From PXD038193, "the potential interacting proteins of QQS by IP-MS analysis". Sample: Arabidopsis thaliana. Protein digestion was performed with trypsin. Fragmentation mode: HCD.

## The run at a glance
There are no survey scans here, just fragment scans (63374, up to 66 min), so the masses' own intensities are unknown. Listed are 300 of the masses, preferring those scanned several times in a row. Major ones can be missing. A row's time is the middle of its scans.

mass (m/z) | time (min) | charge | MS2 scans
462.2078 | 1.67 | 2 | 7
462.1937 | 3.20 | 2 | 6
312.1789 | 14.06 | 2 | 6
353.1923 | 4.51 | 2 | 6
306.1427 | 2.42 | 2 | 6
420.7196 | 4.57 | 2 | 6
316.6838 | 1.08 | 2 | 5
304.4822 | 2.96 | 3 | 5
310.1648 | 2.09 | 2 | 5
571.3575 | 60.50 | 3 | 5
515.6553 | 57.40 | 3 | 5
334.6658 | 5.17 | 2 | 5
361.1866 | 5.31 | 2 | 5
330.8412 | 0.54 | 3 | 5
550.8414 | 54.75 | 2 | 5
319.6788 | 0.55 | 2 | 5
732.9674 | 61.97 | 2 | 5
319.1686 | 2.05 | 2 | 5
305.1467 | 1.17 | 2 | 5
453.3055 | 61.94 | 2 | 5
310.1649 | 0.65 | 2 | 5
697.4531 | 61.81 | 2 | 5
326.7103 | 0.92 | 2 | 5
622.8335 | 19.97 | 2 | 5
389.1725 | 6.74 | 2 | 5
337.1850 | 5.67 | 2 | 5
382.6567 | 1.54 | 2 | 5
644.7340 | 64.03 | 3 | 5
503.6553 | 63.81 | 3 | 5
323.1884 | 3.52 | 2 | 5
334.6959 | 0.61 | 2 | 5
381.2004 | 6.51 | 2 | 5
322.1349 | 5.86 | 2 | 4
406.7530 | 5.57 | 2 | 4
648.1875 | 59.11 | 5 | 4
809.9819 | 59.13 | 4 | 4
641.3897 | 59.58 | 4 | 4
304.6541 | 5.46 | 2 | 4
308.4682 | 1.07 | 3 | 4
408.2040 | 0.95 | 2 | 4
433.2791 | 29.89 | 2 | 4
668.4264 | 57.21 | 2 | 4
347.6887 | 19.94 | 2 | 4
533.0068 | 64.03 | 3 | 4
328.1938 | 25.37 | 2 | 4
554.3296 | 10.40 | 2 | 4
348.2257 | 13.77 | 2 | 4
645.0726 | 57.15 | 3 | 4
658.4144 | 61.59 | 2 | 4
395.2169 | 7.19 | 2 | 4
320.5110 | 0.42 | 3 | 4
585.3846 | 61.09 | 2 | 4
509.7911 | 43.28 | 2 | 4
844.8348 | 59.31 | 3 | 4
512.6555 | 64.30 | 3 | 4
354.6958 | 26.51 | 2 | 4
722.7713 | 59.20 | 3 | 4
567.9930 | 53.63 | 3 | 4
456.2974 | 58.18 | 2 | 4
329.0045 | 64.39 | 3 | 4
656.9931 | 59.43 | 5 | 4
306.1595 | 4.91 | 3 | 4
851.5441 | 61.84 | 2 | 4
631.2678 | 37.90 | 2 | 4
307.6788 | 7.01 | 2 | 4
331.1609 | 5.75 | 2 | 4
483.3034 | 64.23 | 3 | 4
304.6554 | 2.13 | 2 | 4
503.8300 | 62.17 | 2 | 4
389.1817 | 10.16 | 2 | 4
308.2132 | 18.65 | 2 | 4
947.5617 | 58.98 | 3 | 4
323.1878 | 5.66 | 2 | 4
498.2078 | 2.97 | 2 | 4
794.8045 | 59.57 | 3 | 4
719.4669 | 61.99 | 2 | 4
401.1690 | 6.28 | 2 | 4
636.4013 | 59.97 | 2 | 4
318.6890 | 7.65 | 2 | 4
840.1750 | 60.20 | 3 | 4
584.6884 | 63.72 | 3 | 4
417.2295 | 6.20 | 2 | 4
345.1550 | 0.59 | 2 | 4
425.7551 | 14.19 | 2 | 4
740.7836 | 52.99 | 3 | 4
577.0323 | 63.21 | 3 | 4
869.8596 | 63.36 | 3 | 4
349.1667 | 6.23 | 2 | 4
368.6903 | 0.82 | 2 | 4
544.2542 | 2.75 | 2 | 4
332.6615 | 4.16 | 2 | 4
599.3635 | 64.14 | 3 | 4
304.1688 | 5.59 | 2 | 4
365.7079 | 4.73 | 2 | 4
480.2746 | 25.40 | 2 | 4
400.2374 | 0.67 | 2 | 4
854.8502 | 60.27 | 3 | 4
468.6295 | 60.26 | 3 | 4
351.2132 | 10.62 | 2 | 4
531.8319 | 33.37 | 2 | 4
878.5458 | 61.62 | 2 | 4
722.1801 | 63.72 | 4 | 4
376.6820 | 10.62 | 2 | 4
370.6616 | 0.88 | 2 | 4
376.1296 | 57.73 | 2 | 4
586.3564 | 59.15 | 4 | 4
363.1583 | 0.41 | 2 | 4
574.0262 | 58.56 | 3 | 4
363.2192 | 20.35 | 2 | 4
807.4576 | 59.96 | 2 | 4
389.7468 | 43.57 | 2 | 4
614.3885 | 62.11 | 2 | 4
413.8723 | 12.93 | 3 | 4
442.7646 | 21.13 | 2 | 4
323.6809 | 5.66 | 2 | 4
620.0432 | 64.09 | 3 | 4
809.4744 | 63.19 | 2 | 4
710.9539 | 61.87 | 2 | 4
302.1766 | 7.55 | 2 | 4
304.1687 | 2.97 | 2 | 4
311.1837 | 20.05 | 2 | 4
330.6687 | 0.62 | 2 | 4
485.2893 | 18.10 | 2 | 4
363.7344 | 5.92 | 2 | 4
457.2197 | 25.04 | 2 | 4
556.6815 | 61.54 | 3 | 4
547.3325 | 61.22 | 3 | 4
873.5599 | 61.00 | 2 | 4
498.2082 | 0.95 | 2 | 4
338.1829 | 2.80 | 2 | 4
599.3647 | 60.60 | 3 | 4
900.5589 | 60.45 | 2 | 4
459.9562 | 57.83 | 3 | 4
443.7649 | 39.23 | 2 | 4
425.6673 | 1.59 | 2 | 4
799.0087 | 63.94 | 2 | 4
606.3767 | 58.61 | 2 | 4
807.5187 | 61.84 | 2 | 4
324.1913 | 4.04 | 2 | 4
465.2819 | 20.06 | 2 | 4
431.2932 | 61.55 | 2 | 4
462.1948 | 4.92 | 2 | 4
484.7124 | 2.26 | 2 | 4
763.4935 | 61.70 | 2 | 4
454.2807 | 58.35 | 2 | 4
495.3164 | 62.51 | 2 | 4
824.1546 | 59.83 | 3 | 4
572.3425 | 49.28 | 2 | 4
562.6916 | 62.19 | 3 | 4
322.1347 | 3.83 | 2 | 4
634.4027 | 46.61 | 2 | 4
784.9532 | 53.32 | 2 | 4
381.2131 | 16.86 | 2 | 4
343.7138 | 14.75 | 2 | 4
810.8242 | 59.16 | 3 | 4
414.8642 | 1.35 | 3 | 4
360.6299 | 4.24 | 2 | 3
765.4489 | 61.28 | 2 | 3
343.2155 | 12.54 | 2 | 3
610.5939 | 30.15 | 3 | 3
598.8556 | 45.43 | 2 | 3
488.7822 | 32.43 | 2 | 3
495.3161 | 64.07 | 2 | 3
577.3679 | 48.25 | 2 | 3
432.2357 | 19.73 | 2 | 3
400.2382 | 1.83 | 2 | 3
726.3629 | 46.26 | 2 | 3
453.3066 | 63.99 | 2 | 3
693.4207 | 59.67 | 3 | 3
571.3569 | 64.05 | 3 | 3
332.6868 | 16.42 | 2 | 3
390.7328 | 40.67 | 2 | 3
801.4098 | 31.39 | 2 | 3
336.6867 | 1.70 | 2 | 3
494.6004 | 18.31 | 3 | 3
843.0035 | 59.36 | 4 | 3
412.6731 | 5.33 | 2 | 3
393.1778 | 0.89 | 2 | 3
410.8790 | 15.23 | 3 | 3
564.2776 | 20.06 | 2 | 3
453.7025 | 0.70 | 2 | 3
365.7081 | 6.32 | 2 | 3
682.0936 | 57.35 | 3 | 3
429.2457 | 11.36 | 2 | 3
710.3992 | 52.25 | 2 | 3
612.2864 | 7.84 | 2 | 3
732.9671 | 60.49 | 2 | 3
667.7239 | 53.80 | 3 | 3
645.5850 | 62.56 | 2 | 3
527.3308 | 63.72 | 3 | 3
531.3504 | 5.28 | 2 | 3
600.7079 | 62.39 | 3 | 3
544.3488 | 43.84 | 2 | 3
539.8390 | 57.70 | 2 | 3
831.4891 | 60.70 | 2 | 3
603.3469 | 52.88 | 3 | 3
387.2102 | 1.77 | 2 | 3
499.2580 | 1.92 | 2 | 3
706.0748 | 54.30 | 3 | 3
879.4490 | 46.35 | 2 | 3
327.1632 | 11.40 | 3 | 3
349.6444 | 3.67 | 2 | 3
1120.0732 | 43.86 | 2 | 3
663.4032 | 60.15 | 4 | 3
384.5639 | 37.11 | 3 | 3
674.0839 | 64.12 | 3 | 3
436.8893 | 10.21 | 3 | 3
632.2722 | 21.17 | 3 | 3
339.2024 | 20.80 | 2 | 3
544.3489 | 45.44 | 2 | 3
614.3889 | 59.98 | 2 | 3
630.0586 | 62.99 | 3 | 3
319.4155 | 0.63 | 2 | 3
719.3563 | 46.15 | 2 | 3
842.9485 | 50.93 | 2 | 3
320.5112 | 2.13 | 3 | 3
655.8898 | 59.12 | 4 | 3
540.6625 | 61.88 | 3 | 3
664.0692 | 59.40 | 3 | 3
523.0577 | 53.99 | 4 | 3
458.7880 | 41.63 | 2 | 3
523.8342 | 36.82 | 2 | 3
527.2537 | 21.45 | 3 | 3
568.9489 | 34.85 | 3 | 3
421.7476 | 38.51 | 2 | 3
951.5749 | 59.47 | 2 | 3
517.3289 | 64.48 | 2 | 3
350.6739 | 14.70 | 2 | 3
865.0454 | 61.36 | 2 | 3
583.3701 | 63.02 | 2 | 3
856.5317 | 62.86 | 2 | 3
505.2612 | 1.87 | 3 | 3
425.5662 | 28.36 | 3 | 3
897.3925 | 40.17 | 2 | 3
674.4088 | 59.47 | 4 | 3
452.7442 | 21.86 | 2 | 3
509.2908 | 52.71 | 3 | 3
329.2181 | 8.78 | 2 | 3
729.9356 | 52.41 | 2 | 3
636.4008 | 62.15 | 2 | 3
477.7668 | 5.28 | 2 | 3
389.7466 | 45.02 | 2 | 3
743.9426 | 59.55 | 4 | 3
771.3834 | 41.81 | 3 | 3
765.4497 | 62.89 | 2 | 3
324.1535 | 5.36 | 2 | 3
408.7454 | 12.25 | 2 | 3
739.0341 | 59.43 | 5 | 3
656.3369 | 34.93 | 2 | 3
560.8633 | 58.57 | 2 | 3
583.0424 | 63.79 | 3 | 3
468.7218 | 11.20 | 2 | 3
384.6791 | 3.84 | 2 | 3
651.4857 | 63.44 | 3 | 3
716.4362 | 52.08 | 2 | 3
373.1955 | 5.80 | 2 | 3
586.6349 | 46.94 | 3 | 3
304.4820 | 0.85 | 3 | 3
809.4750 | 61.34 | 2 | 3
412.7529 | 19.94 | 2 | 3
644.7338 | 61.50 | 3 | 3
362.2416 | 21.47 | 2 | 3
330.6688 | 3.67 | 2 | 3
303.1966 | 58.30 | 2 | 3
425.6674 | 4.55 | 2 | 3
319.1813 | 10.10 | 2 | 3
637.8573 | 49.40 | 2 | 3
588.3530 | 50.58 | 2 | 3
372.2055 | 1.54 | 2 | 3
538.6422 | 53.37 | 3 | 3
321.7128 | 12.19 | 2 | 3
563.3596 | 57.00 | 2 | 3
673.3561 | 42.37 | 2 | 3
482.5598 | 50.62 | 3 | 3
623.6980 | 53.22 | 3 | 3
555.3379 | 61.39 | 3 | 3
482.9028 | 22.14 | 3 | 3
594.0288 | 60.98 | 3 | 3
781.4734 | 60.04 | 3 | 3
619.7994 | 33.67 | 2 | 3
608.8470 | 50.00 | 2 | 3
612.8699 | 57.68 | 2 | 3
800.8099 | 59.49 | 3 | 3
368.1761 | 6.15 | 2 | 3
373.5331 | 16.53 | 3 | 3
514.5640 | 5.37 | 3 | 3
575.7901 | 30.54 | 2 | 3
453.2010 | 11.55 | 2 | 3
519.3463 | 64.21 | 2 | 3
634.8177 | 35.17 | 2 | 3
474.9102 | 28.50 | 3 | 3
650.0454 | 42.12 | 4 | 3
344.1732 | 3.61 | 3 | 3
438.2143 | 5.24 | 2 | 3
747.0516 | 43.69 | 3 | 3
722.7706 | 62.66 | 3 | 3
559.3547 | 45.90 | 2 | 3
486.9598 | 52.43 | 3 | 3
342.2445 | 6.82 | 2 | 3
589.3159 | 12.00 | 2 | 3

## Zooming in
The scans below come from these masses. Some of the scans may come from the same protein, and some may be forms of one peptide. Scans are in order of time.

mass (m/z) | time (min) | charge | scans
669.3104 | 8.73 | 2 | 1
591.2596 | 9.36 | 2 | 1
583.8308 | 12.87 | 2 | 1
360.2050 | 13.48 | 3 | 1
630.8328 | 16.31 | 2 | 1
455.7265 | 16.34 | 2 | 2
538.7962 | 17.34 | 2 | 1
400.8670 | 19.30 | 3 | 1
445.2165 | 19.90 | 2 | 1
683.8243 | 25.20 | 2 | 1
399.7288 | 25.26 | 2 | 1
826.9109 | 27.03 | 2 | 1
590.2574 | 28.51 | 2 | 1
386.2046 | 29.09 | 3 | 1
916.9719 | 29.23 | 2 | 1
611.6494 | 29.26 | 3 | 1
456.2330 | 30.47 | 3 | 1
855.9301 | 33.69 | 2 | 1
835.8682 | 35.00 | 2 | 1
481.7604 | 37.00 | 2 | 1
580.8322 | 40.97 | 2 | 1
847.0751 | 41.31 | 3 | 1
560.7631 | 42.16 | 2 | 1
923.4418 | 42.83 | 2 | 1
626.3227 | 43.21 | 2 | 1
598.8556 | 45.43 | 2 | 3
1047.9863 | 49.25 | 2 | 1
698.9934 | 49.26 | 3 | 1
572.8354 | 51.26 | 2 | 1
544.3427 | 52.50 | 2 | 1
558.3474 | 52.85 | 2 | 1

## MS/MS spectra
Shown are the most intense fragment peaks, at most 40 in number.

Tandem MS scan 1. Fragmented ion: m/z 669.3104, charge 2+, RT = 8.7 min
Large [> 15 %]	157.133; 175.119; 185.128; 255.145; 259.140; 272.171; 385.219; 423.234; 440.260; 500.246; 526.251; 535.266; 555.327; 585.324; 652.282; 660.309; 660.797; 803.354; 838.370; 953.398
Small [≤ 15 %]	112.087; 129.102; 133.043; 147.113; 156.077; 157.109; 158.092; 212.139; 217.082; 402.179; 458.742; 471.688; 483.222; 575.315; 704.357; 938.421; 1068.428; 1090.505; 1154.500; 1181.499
Candidate peptides:
#1 RLDDSSEC(+57.02)VTR (0.99)
Protein: Eukaryotic aspartyl protease family protein (F15G16.210, Q9M356)
Peak annotations: 112.087 R-NH3 immonium | 133.043 C(cam) immonium | 157.109 y1-H2O | 158.092 y1-NH3 | 175.119 y1 | 217.082 int SE | 259.140 y2-NH3 | 385.219 b3 | 402.179 b7 2+ | 483.222 b4-NH3 | 500.246 b4 | 535.266 y4 | 660.309 precursor-H2O 2+ | 660.797 precursor-NH3 2+ | 803.354 b7 | 838.370 y7 | 953.398 y8 | 1068.428 y9 | 1181.499 y10

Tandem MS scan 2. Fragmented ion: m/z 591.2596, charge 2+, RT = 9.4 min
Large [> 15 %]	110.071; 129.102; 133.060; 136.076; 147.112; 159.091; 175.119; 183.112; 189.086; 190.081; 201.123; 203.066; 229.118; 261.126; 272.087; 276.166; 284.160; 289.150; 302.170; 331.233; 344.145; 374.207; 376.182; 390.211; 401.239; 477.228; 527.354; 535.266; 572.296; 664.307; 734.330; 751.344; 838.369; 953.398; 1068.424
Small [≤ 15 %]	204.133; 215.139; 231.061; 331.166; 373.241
Against scan 1, the neutral mass is about 156.10 Da lighter. Shared peaks include that scan's y1, y4, y7, y8 and y9. Shifted by that mass: scan 1's b3 to 229.118 (b2 here), b4 to 344.145 (b3 here).
Candidate peptides:
#1 LDDSSEC(+57.02)VTR (0.99)
Protein: Eukaryotic aspartyl protease family protein (F15G16.210, Q9M356)
Peak annotations: 175.119 y1 | 201.123 a2 | 229.118 b2 | 276.166 y2 | 344.145 b3 | 535.266 y4 | 664.307 y5 | 751.344 y6 | 838.369 y7 | 953.398 y8 | 1068.424 y9

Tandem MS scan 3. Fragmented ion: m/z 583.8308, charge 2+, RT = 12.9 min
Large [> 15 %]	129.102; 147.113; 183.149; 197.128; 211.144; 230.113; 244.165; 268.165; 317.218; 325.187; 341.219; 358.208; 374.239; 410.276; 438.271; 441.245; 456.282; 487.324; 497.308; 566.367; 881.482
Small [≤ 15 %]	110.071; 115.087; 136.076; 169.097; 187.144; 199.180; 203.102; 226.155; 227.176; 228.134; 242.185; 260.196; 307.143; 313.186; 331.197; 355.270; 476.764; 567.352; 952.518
Candidate peptides:
#1 LTAPAQQVNPK (0.99)
Protein: Transcription regulator/ zinc ion binding protein (F1P2.160, Q9SN77)
Peak annotations: 129.102 y1-H2O | 147.113 y1 | 187.144 a2 | 197.128 b2-H2O | 226.155 y2-H2O | 244.165 y2 | 268.165 b3-H2O | 358.208 y3 | 441.245 y8 2+ | 476.764 y9 2+ | 881.482 y8 | 952.518 y9

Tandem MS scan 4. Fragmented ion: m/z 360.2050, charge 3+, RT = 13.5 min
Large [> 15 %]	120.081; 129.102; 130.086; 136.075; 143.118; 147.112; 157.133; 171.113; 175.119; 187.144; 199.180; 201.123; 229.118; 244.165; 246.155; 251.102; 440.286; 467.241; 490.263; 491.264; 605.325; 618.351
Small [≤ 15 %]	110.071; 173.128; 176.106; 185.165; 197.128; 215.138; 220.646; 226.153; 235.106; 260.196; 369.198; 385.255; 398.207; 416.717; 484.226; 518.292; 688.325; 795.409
Candidate peptides:
#1 VALGSEHPIR (0.80)
Protein: 4-hydroxy-3-methylbut-2-en-1-yl diphosphate synthase (ferredoxin), chloroplastic (ISPG, F4K0E8), if the peptide is right
Peak annotations: 110.071 H immonium | 143.118 a2 | 171.113 b2 | 175.119 y1 | 385.255 y3 | 398.207 y7 2+ | 795.409 y7

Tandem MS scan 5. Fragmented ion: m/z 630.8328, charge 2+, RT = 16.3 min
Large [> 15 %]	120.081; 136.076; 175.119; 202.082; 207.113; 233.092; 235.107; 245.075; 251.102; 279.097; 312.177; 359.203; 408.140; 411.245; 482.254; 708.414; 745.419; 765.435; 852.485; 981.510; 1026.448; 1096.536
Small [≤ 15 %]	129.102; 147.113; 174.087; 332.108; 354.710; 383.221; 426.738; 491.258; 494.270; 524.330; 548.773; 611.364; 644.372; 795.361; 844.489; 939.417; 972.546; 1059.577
Candidate peptides:
#1 NSSGAVTTAIPSR (0.99)
Protein: F5O11.10 (Q9LNA8)
Peak annotations: 174.087 a2 | 175.119 y1 | 202.082 b2 | 359.203 y3 | 644.372 y6 | 745.419 y7 | 844.489 y8 | 972.546 y10 | 1059.577 y11
Probable second peptide in the scan: SFSSGGEDGYVR [z=2] - 235.107 b2 | 494.270 y4 | 795.361 y7 | 939.417 y9 | 1026.448 y10

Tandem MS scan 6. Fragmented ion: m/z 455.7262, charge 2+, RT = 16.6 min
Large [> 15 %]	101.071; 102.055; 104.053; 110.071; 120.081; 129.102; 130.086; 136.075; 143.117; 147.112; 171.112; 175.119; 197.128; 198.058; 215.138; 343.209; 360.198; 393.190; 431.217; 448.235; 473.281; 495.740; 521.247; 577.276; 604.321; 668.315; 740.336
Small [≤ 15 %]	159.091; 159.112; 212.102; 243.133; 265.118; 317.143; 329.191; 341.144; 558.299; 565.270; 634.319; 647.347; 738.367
Candidate peptides:
#1 ELFQM(+15.99)AR (0.80)
#2 AVYEC(+57.02)LR (0.05)
The fragments do not clearly separate these candidates.
Protein: 26S proteasome regulatory subunit 7 homolog A (RPT1A, Q9SSB5) (or a close relative), if the peptide is right
Peak annotations (top candidate): 101.071 Q immonium | 102.055 a1 | 104.053 M immonium | 120.081 F immonium | 175.119 y1 | 215.138 a2 | 243.133 b2 | 329.191 y3-CH4SO | 393.190 y3 | 521.247 y4 | 604.321 y5-CH4SO | 668.315 y5

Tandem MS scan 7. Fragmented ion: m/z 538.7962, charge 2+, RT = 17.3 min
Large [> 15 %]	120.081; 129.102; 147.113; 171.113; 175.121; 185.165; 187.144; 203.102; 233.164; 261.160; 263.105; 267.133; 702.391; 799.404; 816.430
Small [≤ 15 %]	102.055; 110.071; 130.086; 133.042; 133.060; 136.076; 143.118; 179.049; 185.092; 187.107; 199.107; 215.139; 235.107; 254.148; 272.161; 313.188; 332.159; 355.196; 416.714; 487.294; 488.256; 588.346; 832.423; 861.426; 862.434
Candidate peptides:
#1 FINNTAQIR (0.99)
Protein: F5O11.10 (Q9LNA8)
Peak annotations: 120.081 F immonium | 175.121 y1 | 233.164 a2 | 261.160 b2 | 313.188 int AQI | 487.294 y4 | 588.346 y5 | 702.391 y6 | 799.404 y7-NH3 | 816.430 y7

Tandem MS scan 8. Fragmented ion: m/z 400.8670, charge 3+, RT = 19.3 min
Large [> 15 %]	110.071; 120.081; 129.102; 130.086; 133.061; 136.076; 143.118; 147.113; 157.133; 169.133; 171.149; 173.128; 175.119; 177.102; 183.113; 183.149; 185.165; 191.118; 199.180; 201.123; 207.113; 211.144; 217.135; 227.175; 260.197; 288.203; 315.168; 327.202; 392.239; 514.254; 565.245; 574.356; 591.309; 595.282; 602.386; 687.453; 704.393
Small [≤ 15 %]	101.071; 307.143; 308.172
Candidate peptides:
#1 VVLMEDHMAR (0.60)
Protein: F5O11.10 (Q9LNA8), if the peptide is right
Peak annotations: 110.071 H immonium | 171.149 a2 | 175.119 y1 | 514.254 y4

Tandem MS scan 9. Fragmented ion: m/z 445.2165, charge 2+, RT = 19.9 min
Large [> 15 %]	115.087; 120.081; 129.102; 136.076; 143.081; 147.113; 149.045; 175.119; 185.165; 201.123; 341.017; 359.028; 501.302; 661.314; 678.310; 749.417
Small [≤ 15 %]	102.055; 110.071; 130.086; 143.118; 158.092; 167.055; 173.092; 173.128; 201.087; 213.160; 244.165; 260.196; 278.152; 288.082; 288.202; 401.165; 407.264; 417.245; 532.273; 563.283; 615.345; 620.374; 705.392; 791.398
Candidate peptides:
#1 DIEDEIR (0.99)
Protein: 26S proteasome regulatory subunit 7 homolog A (RPT1A, Q9SSB5)
Peak annotations: 102.055 E immonium | 158.092 y1-NH3 | 175.119 y1 | 201.123 a2 | 288.202 y2 | 417.245 y3 | 532.273 y4 | 661.314 y5

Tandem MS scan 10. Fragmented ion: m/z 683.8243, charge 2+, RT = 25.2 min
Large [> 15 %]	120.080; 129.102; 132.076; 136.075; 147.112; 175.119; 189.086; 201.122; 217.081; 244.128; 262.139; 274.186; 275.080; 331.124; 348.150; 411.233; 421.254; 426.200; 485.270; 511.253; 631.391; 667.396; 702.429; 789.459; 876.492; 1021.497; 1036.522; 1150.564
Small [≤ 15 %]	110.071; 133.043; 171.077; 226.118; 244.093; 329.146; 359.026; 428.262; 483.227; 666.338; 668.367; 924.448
Candidate peptides:
#1 SENC(+57.02)SSAPIFVR (0.99)
Protein: NADPH--cytochrome P450 reductase 2 (ATR2, Q9SUM3)
Peak annotations: 120.080 F immonium | 133.043 C(cam) immonium | 175.119 y1 | 189.086 a2 | 217.081 b2 | 244.093 int EN | 274.186 y2 | 275.080 int NC(+57.02) | 331.124 b3 | 421.254 y3 | 631.391 y5 | 702.429 y6 | 789.459 y7 | 876.492 y8 | 1036.522 y9 | 1150.564 y10

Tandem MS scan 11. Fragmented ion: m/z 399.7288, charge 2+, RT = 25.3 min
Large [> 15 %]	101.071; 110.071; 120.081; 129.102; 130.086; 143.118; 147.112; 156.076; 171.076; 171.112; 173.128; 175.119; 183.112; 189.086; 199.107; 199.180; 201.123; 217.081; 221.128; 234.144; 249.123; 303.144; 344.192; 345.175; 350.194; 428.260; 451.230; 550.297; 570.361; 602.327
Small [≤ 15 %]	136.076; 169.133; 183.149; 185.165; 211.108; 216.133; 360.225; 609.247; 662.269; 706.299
Candidate peptides:
#1 VPTVVFH (0.65)
Protein: Eukaryotic aspartyl protease family protein (F15G16.210, Q9M356), if the peptide is right
Peak annotations: 110.071 H immonium | 120.081 F immonium | 156.076 y1 | 169.133 a2 | 303.144 y2 | 350.194 y6 2+ | 602.327 y5

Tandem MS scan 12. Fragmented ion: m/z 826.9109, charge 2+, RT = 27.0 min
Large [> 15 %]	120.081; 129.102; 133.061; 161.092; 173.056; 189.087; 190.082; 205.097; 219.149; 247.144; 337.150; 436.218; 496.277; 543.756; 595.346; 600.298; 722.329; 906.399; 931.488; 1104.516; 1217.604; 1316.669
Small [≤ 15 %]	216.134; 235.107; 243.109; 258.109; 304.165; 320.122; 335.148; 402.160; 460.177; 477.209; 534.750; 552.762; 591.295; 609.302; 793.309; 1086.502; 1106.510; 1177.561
Candidate peptides:
#1 TSSGSSSKPPSTIVFGN (0.90)
Protein: Eukaryotic aspartyl protease family protein (F15G16.210, Q9M356)
Peak annotations: 120.081 F immonium | 133.061 y1 | 161.092 a2 | 173.056 y2-NH3 | 189.087 b2 | 190.082 y2 | 205.097 int FG | 216.134 int SK | 219.149 int VF-CO | 247.144 int VF | 258.109 b3-H2O | 304.165 int VFG | 320.122 y3-NH3 | 337.150 y3 | 402.160 b5-H2O | 436.218 y4 | 496.277 int PPSTI | 543.756 b12-H2O 2+ | 552.762 b12 2+ | 595.346 int PPSTIV | 600.298 b13-H2O 2+ | 609.302 b13 2+ | 722.329 b8 | 931.488 y9 | 1086.502 b12-H2O | 1104.516 b12 | 1217.604 b13 | 1316.669 b14

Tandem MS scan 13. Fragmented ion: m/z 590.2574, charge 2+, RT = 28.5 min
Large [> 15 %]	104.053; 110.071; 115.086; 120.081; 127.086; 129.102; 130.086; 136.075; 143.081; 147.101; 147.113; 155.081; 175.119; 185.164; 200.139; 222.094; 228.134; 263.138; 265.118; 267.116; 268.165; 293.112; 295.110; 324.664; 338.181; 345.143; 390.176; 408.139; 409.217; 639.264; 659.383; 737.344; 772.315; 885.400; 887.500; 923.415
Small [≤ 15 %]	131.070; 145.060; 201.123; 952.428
Candidate peptides:
#1 MYIMDEYSK (0.60)
Protein: Pentatricopeptide repeat-containing protein At1g80270, mitochondrial (At1g80270, Q9C977), if the peptide is right
Peak annotations: 104.053 M immonium | 129.102 y1-H2O | 130.086 y1-NH3 | 136.075 Y immonium | 147.113 y1 | 267.116 a2 | 295.110 b2 | 408.139 int DEY | 772.315 y6 | 885.400 y7

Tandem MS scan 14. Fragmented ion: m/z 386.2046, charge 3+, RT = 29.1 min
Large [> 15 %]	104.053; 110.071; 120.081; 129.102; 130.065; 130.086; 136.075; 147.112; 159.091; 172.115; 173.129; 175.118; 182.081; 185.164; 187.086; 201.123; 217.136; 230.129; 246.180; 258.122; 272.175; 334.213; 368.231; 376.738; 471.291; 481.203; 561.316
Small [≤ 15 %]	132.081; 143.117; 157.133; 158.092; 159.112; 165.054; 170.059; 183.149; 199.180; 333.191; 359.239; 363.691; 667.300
Candidate peptides:
#1 MISVHDLDVK (0.90)
Protein: Protein transport protein SEC24 C (SEC24C, Q9M081)
Peak annotations: 104.053 M immonium | 110.071 H immonium | 129.102 y1-H2O | 130.086 y1-NH3 | 147.112 y1 | 217.136 a2 | 246.180 y2 | 363.691 y6 2+ | 481.203 int HDLD

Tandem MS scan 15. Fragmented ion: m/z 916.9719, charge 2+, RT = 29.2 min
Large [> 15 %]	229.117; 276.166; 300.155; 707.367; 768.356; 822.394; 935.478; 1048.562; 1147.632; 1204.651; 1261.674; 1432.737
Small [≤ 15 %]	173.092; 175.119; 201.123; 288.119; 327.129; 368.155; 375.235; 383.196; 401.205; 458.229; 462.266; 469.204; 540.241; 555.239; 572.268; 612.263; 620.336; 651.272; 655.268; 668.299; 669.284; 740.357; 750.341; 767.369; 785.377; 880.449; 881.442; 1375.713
Candidate peptides:
#1 LDATGNGGVIIDSGTSVTR (0.99)
Protein: Eukaryotic aspartyl protease family protein (F15G16.210, Q9M356)
Peak annotations: 173.092 int AT | 175.119 y1 | 201.123 a2 | 229.117 b2 | 276.166 y2 | 288.119 int DAT | 300.155 b3 | 375.235 y3 | 383.196 b4-H2O | 401.205 b4 | 458.229 b5 | 462.266 y4 | 555.239 b6-NH3 | 572.268 b6 | 612.263 b7-NH3 | 620.336 y6 | 668.299 b8-H2O | 669.284 b8-NH3 | 707.367 y7 | 767.369 b9-H2O | 768.356 b9-NH3 | 785.377 b9 | 822.394 y8 | 880.449 b10-H2O | 881.442 b10-NH3 | 935.478 y9 | 1048.562 y10 | 1147.632 y11 | 1204.651 y12 | 1261.674 y13 | 1375.713 y14 | 1432.737 y15

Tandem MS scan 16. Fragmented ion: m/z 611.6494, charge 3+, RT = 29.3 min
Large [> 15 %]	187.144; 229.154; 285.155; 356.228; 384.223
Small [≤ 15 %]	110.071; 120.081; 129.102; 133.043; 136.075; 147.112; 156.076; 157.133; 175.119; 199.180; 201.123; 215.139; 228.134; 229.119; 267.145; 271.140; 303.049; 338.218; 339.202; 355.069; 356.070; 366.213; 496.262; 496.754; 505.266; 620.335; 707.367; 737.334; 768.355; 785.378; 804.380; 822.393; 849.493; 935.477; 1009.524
The same neutral mass as scan 15, in a different charge state and at about the same time. Shared peaks include scan 15's b2, b9, y1, y6, y7, y8 and y9.
Candidate peptides:
#1 LDATGNGGVIIDSGTSVTR (0.90)
Protein: Eukaryotic aspartyl protease family protein (F15G16.210, Q9M356)
Peak annotations: 175.119 y1 | 201.123 a2 | 229.119 b2 | 620.335 y6 | 707.367 y7 | 768.355 b9-NH3 | 785.378 b9 | 804.380 y8-H2O | 822.393 y8 | 935.477 y9

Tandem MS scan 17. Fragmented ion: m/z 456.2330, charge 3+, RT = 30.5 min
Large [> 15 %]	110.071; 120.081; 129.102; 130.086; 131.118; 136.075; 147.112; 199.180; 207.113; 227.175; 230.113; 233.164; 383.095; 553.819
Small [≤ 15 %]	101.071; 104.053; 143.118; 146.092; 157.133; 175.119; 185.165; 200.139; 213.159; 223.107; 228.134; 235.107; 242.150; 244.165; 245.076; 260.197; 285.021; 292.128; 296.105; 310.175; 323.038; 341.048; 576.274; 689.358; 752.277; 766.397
Candidate peptides:
#1 LC(+57.02)YQILHEYK (0.90)
Protein: Developmentally-regulated G-protein 1 (DRG1, Q9LQK0) (or a close relative)
Peak annotations: 101.071 Q immonium | 110.071 H immonium | 129.102 y1-H2O | 130.086 y1-NH3 | 136.075 Y immonium | 147.112 y1 | 310.175 y2 | 576.274 y4 | 689.358 y5

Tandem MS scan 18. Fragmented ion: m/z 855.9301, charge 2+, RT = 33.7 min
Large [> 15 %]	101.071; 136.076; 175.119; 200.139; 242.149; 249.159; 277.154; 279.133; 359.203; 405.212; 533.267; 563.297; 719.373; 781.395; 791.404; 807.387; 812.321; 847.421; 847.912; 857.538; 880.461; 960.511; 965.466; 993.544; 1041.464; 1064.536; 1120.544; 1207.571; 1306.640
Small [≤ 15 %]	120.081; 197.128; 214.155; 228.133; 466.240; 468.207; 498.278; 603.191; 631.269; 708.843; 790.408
Candidate peptides:
#1 YIQVSC(+57.02)LGASVSSPSR (0.99)
Protein: NADH dehydrogenase [ubiquinone] 1 alpha subcomplex subunit 9, mitochondrial (At2g20360, Q9SK66)
Peak annotations: 101.071 Q immonium | 136.076 Y immonium | 175.119 y1 | 200.139 int QV-CO | 214.155 int IQ-CO | 228.133 int QV | 242.149 int IQ | 249.159 a2 | 277.154 b2 | 359.203 y3 | 405.212 b3 | 533.267 y5 | 708.843 y14-H2O 2+ | 719.373 y7 | 790.408 y8 | 847.421 y9 | 960.511 y10 | 1120.544 y11 | 1207.571 y12 | 1306.640 y13

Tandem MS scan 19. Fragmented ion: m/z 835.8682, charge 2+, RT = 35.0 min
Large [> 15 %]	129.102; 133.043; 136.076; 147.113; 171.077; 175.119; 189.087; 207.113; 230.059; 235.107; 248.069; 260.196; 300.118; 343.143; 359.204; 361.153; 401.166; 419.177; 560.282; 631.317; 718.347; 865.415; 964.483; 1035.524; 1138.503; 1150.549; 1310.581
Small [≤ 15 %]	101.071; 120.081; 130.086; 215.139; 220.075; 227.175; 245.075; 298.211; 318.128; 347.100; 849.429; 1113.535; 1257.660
Candidate peptides:
#1 C(+57.02)SLC(+57.02)DAVFSASNPSR (0.99)
Protein: F5O11.10 (Q9LNA8)
Peak annotations: 120.081 F immonium | 133.043 a1 | 175.119 y1 | 207.113 int FS-CO | 220.075 a2 | 230.059 b2-H2O | 235.107 int FS | 248.069 b2 | 343.143 b3-H2O | 347.100 int C(+57.02)DA | 359.204 y3 | 361.153 b3 | 560.282 y5 | 631.317 y6 | 718.347 y7 | 865.415 y8 | 964.483 y9 | 1035.524 y10 | 1150.549 y11 | 1310.581 y12

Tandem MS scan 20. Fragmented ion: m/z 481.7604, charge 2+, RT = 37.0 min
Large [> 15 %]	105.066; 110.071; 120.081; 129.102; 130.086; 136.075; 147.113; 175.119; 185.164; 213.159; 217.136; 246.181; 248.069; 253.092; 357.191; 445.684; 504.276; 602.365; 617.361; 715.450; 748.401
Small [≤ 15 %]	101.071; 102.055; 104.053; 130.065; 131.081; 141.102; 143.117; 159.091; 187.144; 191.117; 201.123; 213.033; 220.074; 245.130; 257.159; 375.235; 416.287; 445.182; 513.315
Candidate peptides:
#1 SC(+57.02)IWGIVK (0.99)
Protein: Protein IQ-DOMAIN 28 (IQD28, Q8GZ87) (or a close relative)
Peak annotations: 129.102 y1-H2O | 130.086 y1-NH3 | 147.113 y1 | 159.091 W immonium | 220.074 a2 | 246.181 y2 | 248.069 b2 | 416.287 y4 | 602.365 y5 | 715.450 y6

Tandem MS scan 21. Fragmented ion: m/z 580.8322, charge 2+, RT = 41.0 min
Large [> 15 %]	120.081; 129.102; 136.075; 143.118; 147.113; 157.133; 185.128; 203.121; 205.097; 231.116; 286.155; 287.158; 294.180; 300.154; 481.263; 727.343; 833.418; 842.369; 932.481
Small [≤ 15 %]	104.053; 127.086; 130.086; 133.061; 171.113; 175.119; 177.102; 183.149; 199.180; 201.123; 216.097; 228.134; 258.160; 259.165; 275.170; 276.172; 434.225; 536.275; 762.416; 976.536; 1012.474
Candidate peptides:
#1 IADVLLLM(+15.99)EK (0.90)
Protein: Pentatricopeptide repeat-containing protein At1g80270, mitochondrial (At1g80270, Q9C977)
Peak annotations: 104.053 M immonium | 129.102 y1-H2O | 130.086 y1-NH3 | 147.113 y1 | 157.133 a2 | 185.128 b2 | 300.154 b3 | 536.275 y4 | 976.536 y8

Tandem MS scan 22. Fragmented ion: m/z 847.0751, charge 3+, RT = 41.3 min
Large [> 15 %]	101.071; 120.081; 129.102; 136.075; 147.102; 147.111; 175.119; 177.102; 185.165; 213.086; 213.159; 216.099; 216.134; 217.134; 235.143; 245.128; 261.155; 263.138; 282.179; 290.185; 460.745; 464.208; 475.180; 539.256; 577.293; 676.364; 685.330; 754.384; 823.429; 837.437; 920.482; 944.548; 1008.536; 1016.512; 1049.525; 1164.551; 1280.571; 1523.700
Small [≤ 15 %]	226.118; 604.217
Candidate peptides:
#1 VYSKPQGQQPDFDEPFVLSSDR (0.90)
Protein: Developmentally-regulated G-protein 1 (DRG1, Q9LQK0)
Peak annotations: 101.071 Q immonium | 120.081 F immonium | 136.075 Y immonium | 175.119 y1 | 185.165 int VL-CO | 213.086 int PD | 213.159 int VL | 216.134 int SK | 226.118 int PQ | 235.143 a2 | 245.128 b2-H2O | 263.138 b2 | 460.745 y8 2+ | 464.208 y4 | 475.180 int PDFD | 539.256 int PQGQQ | 577.293 y5 | 676.364 y6 | 823.429 y7 | 920.482 y8 | 1016.512 b9 | 1049.525 y9 | 1164.551 y10 | 1523.700 y13

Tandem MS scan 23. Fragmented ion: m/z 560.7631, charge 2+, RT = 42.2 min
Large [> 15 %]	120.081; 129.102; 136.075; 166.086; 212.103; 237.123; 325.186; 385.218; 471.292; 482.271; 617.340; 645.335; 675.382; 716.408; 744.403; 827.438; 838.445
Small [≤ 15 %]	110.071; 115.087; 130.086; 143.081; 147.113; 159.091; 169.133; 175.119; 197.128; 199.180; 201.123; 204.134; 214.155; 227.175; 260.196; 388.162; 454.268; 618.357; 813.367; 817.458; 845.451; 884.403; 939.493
Candidate peptides:
#1 SYHPAWAAAF (0.60)
Protein: F5O11.10 (Q9LNA8), if the peptide is right
Peak annotations: 110.071 H immonium | 120.081 F immonium | 136.075 Y immonium | 159.091 W immonium | 166.086 y1 | 237.123 y2 | 388.162 b3 | 813.367 b7 | 884.403 b8

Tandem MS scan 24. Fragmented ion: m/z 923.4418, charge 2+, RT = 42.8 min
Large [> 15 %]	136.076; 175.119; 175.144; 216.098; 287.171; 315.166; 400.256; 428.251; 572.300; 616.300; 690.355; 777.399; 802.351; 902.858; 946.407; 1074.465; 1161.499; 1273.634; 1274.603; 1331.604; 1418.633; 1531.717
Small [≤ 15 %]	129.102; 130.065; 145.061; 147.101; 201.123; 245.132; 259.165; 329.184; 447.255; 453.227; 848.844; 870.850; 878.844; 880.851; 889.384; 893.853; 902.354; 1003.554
Candidate peptides:
#1 SGAVISGLSQGSGEYFMR (0.99)
Protein: Eukaryotic aspartyl protease family protein (F15G16.210, Q9M356)
Peak annotations: 136.076 Y immonium | 145.061 b2 | 175.119 y1 | 201.123 int IS | 216.098 b3 | 287.171 a4 | 315.166 b4 | 329.184 int LSQ | 400.256 a5 | 428.251 b5 | 453.227 y3 | 572.300 b7 | 802.351 y6 | 889.384 y7 | 946.407 y8 | 1074.465 y9 | 1161.499 y10 | 1331.604 y12 | 1418.633 y13 | 1531.717 y14

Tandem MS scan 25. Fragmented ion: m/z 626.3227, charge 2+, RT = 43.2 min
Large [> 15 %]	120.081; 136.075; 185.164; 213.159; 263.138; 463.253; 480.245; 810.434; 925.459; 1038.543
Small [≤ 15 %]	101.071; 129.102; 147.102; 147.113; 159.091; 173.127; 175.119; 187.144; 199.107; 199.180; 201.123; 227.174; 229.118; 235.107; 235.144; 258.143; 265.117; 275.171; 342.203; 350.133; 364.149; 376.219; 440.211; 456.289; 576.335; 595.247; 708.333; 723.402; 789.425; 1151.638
Candidate peptides:
#1 EYAVFADIAPR (0.90)
Protein: Centromere/kinetochore protein zw10 homolog (ZW10, O48626)
Peak annotations: 120.081 F immonium | 136.075 Y immonium | 175.119 y1 | 265.117 a2 | 364.149 b3 | 456.289 y4 | 789.425 y7

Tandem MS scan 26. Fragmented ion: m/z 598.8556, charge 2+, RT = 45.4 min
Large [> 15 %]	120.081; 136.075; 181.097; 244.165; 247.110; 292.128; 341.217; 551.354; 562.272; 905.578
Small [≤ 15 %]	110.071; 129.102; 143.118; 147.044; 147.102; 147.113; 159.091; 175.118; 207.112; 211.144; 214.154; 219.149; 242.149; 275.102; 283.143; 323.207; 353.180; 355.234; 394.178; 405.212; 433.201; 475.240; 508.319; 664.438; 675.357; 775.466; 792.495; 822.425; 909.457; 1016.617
Candidate peptides:
#1 YQIQIPLPPK (0.99)
Protein: 26S proteasome regulatory subunit 7 homolog A (RPT1A, Q9SSB5) (or a close relative)
Peak annotations: 129.102 y1-H2O | 136.075 Y immonium | 147.113 y1 | 211.144 int IP | 214.154 int QI-CO | 242.149 int QI | 244.165 y2 | 275.102 b2-NH3 | 292.128 b2 | 323.207 y3-H2O | 341.217 y3 | 355.234 int IQI | 405.212 b3 | 551.354 y5 | 664.438 y6 | 775.466 y7-NH3 | 792.495 y7 | 905.578 y8 | 1016.617 y9-NH3

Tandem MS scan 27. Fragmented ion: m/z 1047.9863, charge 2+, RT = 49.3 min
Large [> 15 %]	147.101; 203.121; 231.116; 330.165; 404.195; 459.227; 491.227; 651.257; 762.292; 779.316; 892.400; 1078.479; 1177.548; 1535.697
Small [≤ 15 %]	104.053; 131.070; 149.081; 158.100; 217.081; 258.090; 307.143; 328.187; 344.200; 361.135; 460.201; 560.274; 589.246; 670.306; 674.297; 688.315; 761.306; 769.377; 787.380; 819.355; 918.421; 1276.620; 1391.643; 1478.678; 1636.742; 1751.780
Candidate peptides:
#1 MVLDTGSDVVWLQC(+57.02)SPC(+57.02)K (0.99)
Protein: Eukaryotic aspartyl protease family protein (F15G16.210, Q9M356)
Peak annotations: 104.053 M immonium | 203.121 a2 | 217.081 int DT | 231.116 b2 | 258.090 int PC(+57.02) | 307.143 y2 | 328.187 int VLD | 330.165 int LDT | 344.200 b3 | 361.135 int DTGS | 404.195 y3 | 459.227 b4 | 491.227 y4 | 560.274 b5 | 651.257 y5 | 761.306 y6-H2O | 762.292 y6-NH3 | 779.316 y6 | 819.355 b8 | 892.400 y7 | 918.421 b9 | 1078.479 y8 | 1177.548 y9 | 1276.620 y10 | 1391.643 y11 | 1478.678 y12 | 1535.697 y13 | 1636.742 y14 | 1751.780 y15

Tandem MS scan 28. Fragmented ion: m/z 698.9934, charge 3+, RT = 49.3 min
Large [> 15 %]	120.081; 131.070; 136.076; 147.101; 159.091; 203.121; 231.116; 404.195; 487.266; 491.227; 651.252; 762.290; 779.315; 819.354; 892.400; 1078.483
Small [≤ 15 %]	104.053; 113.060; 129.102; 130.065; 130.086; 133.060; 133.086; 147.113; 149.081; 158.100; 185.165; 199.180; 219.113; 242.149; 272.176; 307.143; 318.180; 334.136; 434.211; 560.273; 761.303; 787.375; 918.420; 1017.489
Same neutral mass as scan 27, in a different charge state and at about the same time. Shared peaks include scan 27's b9, y2, y3, y4, y5, y6, y7 and y8.
Candidate peptides:
#1 MVLDTGSDVVWLQC(+57.02)SPC(+57.02)K (0.99)
Protein: Eukaryotic aspartyl protease family protein (F15G16.210, Q9M356)
Peak annotations: 104.053 M immonium | 129.102 y1-H2O | 130.086 y1-NH3 | 147.113 y1 | 159.091 W immonium | 203.121 a2 | 231.116 b2 | 242.149 int LQ | 307.143 y2 | 404.195 y3 | 491.227 y4 | 560.273 b5 | 651.252 y5 | 761.303 y6-H2O | 762.290 y6-NH3 | 779.315 y6 | 819.354 b8 | 892.400 y7 | 918.420 b9 | 1017.489 b10 | 1078.483 y8

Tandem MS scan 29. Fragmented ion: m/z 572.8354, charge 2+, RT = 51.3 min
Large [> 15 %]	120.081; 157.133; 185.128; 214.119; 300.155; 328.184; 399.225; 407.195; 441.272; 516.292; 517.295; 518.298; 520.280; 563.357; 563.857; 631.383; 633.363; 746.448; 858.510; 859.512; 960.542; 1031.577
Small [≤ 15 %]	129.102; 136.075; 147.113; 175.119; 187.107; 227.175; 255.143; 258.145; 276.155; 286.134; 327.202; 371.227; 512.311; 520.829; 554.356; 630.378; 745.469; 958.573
Against scan 21, the neutral mass is about 15.99 Da lighter. Recurring here: scan 21's b2, b3 and y1. Shifted by that mass: that scan's y4 to 520.280, y8 to 960.542.
Candidate peptides:
#1 IADVLLLMEK (0.99)
Protein: Pentatricopeptide repeat-containing protein At1g80270, mitochondrial (At1g80270, Q9C977)
Peak annotations: 129.102 y1-H2O | 147.113 y1 | 157.133 a2 | 185.128 b2 | 227.175 int LL | 258.145 y2-H2O | 276.155 y2 | 300.155 b3 | 328.184 int DVL | 371.227 a4 | 399.225 b4 | 407.195 y3 | 441.272 int DVLL | 512.311 b5 | 516.292 y9 2+ | 520.280 y4 | 633.363 y5 | 746.448 y6 | 960.542 y8 | 1031.577 y9

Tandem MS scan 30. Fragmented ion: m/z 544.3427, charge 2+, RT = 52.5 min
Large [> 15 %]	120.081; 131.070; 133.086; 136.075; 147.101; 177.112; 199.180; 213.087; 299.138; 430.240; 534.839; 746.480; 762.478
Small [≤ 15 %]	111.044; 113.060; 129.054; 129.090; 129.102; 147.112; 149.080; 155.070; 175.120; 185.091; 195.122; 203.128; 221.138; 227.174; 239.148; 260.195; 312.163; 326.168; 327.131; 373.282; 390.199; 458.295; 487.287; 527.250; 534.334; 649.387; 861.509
Candidate peptides:
#1 ILDPLYLIK (0.80)
Protein: a variant or close relative of F5O11.10 (Q9LNA8), if the peptide is right
Peak annotations: 129.102 y1-H2O | 136.075 Y immonium | 147.112 y1 | 199.180 a2 | 227.174 b2 | 260.195 y2 | 326.168 int LDP | 373.282 y3 | 487.287 int PLYL | 534.334 b5-H2O | 746.480 y6 | 861.509 y7

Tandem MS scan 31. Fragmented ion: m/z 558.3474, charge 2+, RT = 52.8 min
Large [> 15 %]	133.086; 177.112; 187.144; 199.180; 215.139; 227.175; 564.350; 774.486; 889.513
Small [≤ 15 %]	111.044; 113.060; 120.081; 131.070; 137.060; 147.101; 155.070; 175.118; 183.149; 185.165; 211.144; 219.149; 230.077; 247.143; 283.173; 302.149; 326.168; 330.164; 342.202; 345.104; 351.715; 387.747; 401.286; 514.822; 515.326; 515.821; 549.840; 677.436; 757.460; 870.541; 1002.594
Candidate peptides:
#1 ILDPLYLIR (0.99)
Protein: F5O11.10 (Q9LNA8)
Peak annotations: 175.118 y1 | 183.149 int PL-CO | 199.180 a2 | 211.144 int PL | 227.175 b2 | 326.168 int LDP | 342.202 b3 | 387.747 y6 2+ | 401.286 y3 | 564.350 y4 | 677.436 y5 | 757.460 y6-NH3 | 774.486 y6 | 889.513 y7 | 1002.594 y8

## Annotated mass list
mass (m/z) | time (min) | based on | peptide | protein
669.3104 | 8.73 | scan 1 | RLDDSSEC(+57.02)VTR | F15G16.210
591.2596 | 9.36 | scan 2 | LDDSSEC(+57.02)VTR | F15G16.210
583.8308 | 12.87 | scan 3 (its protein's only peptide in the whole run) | LTAPAQQVNPK | F1P2.160 (rests on one peptide)
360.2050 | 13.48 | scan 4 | VALGSEHPIR (uncertain) | ISPG, if the peptide is right
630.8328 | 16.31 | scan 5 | NSSGAVTTAIPSR | F5O11.10 (Q9LNA8)
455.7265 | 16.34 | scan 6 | ELFQM(+15.99)AR (uncertain) | RPT1A (or a close relative), if the peptide is right
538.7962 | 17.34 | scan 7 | FINNTAQIR | F5O11.10 (Q9LNA8)
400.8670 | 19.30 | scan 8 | VVLMEDHMAR (uncertain) | F5O11.10 (Q9LNA8), if the peptide is right
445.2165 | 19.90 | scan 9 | DIEDEIR | RPT1A
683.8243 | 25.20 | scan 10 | SENC(+57.02)SSAPIFVR | ATR2
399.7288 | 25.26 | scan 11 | VPTVVFH (uncertain) | F15G16.210, if the peptide is right
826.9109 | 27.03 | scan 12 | TSSGSSSKPPSTIVFGN | F15G16.210
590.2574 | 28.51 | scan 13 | MYIMDEYSK (uncertain) | At1g80270, if the peptide is right
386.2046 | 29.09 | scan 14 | MISVHDLDVK | SEC24C
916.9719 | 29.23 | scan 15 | LDATGNGGVIIDSGTSVTR | F15G16.210
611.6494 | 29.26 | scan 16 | LDATGNGGVIIDSGTSVTR | F15G16.210
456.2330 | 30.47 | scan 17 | LC(+57.02)YQILHEYK | DRG1 (or a close relative)
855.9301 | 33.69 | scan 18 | YIQVSC(+57.02)LGASVSSPSR | At2g20360
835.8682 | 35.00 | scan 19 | C(+57.02)SLC(+57.02)DAVFSASNPSR | F5O11.10 (Q9LNA8)
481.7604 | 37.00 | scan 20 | SC(+57.02)IWGIVK | IQD28 (or a close relative)
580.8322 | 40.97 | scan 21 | IADVLLLM(+15.99)EK | At1g80270
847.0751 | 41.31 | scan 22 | VYSKPQGQQPDFDEPFVLSSDR | DRG1
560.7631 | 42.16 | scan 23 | SYHPAWAAAF (uncertain) | F5O11.10 (Q9LNA8), if the peptide is right
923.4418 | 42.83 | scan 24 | SGAVISGLSQGSGEYFMR | F15G16.210
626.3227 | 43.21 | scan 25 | EYAVFADIAPR | ZW10
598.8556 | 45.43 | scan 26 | YQIQIPLPPK | RPT1A (or a close relative)
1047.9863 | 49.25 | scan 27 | MVLDTGSDVVWLQC(+57.02)SPC(+57.02)K | F15G16.210
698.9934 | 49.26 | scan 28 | MVLDTGSDVVWLQC(+57.02)SPC(+57.02)K | F15G16.210
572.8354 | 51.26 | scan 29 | IADVLLLMEK | At1g80270
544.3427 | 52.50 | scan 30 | ILDPLYLIK (uncertain) | a variant or close relative of F5O11.10 (Q9LNA8), if the peptide is right
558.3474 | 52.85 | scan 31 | ILDPLYLIR | F5O11.10 (Q9LNA8)

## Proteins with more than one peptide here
- Scans 1, 2, 12, 15, 16, 24, 27 and 28: 6 peptides of Eukaryotic aspartyl protease family protein (F15G16.210, Q9M356). These scans cover residues 121-138, 150-167, 197-207, 291-307 and 353-371 of its 483 residues. Scan 11 may belong here too.
- Scans 5, 7, 19 and 31: 4 peptides of F5O11.10 (Q9LNA8). These scans cover residues 151-165, 207-219, 491-499 and 669-677 of its 856 residues. Scans 8, 23 and 30 may belong here too.
- Scans 9 and 26: 2 peptides of 26S proteasome regulatory subunit 7 homolog A (RPT1A, Q9SSB5). These scans cover residues 4-10 and 140-149 of its 426 residues. 1 of the peptides could also come from a close relative. Scan 6 may belong here too.
- Scans 17 and 22: 2 peptides of Developmentally-regulated G-protein 1 (DRG1, Q9LQK0). These scans cover residues 202-211 and 292-313 of its 399 residues. 1 of the peptides could also come from a close relative.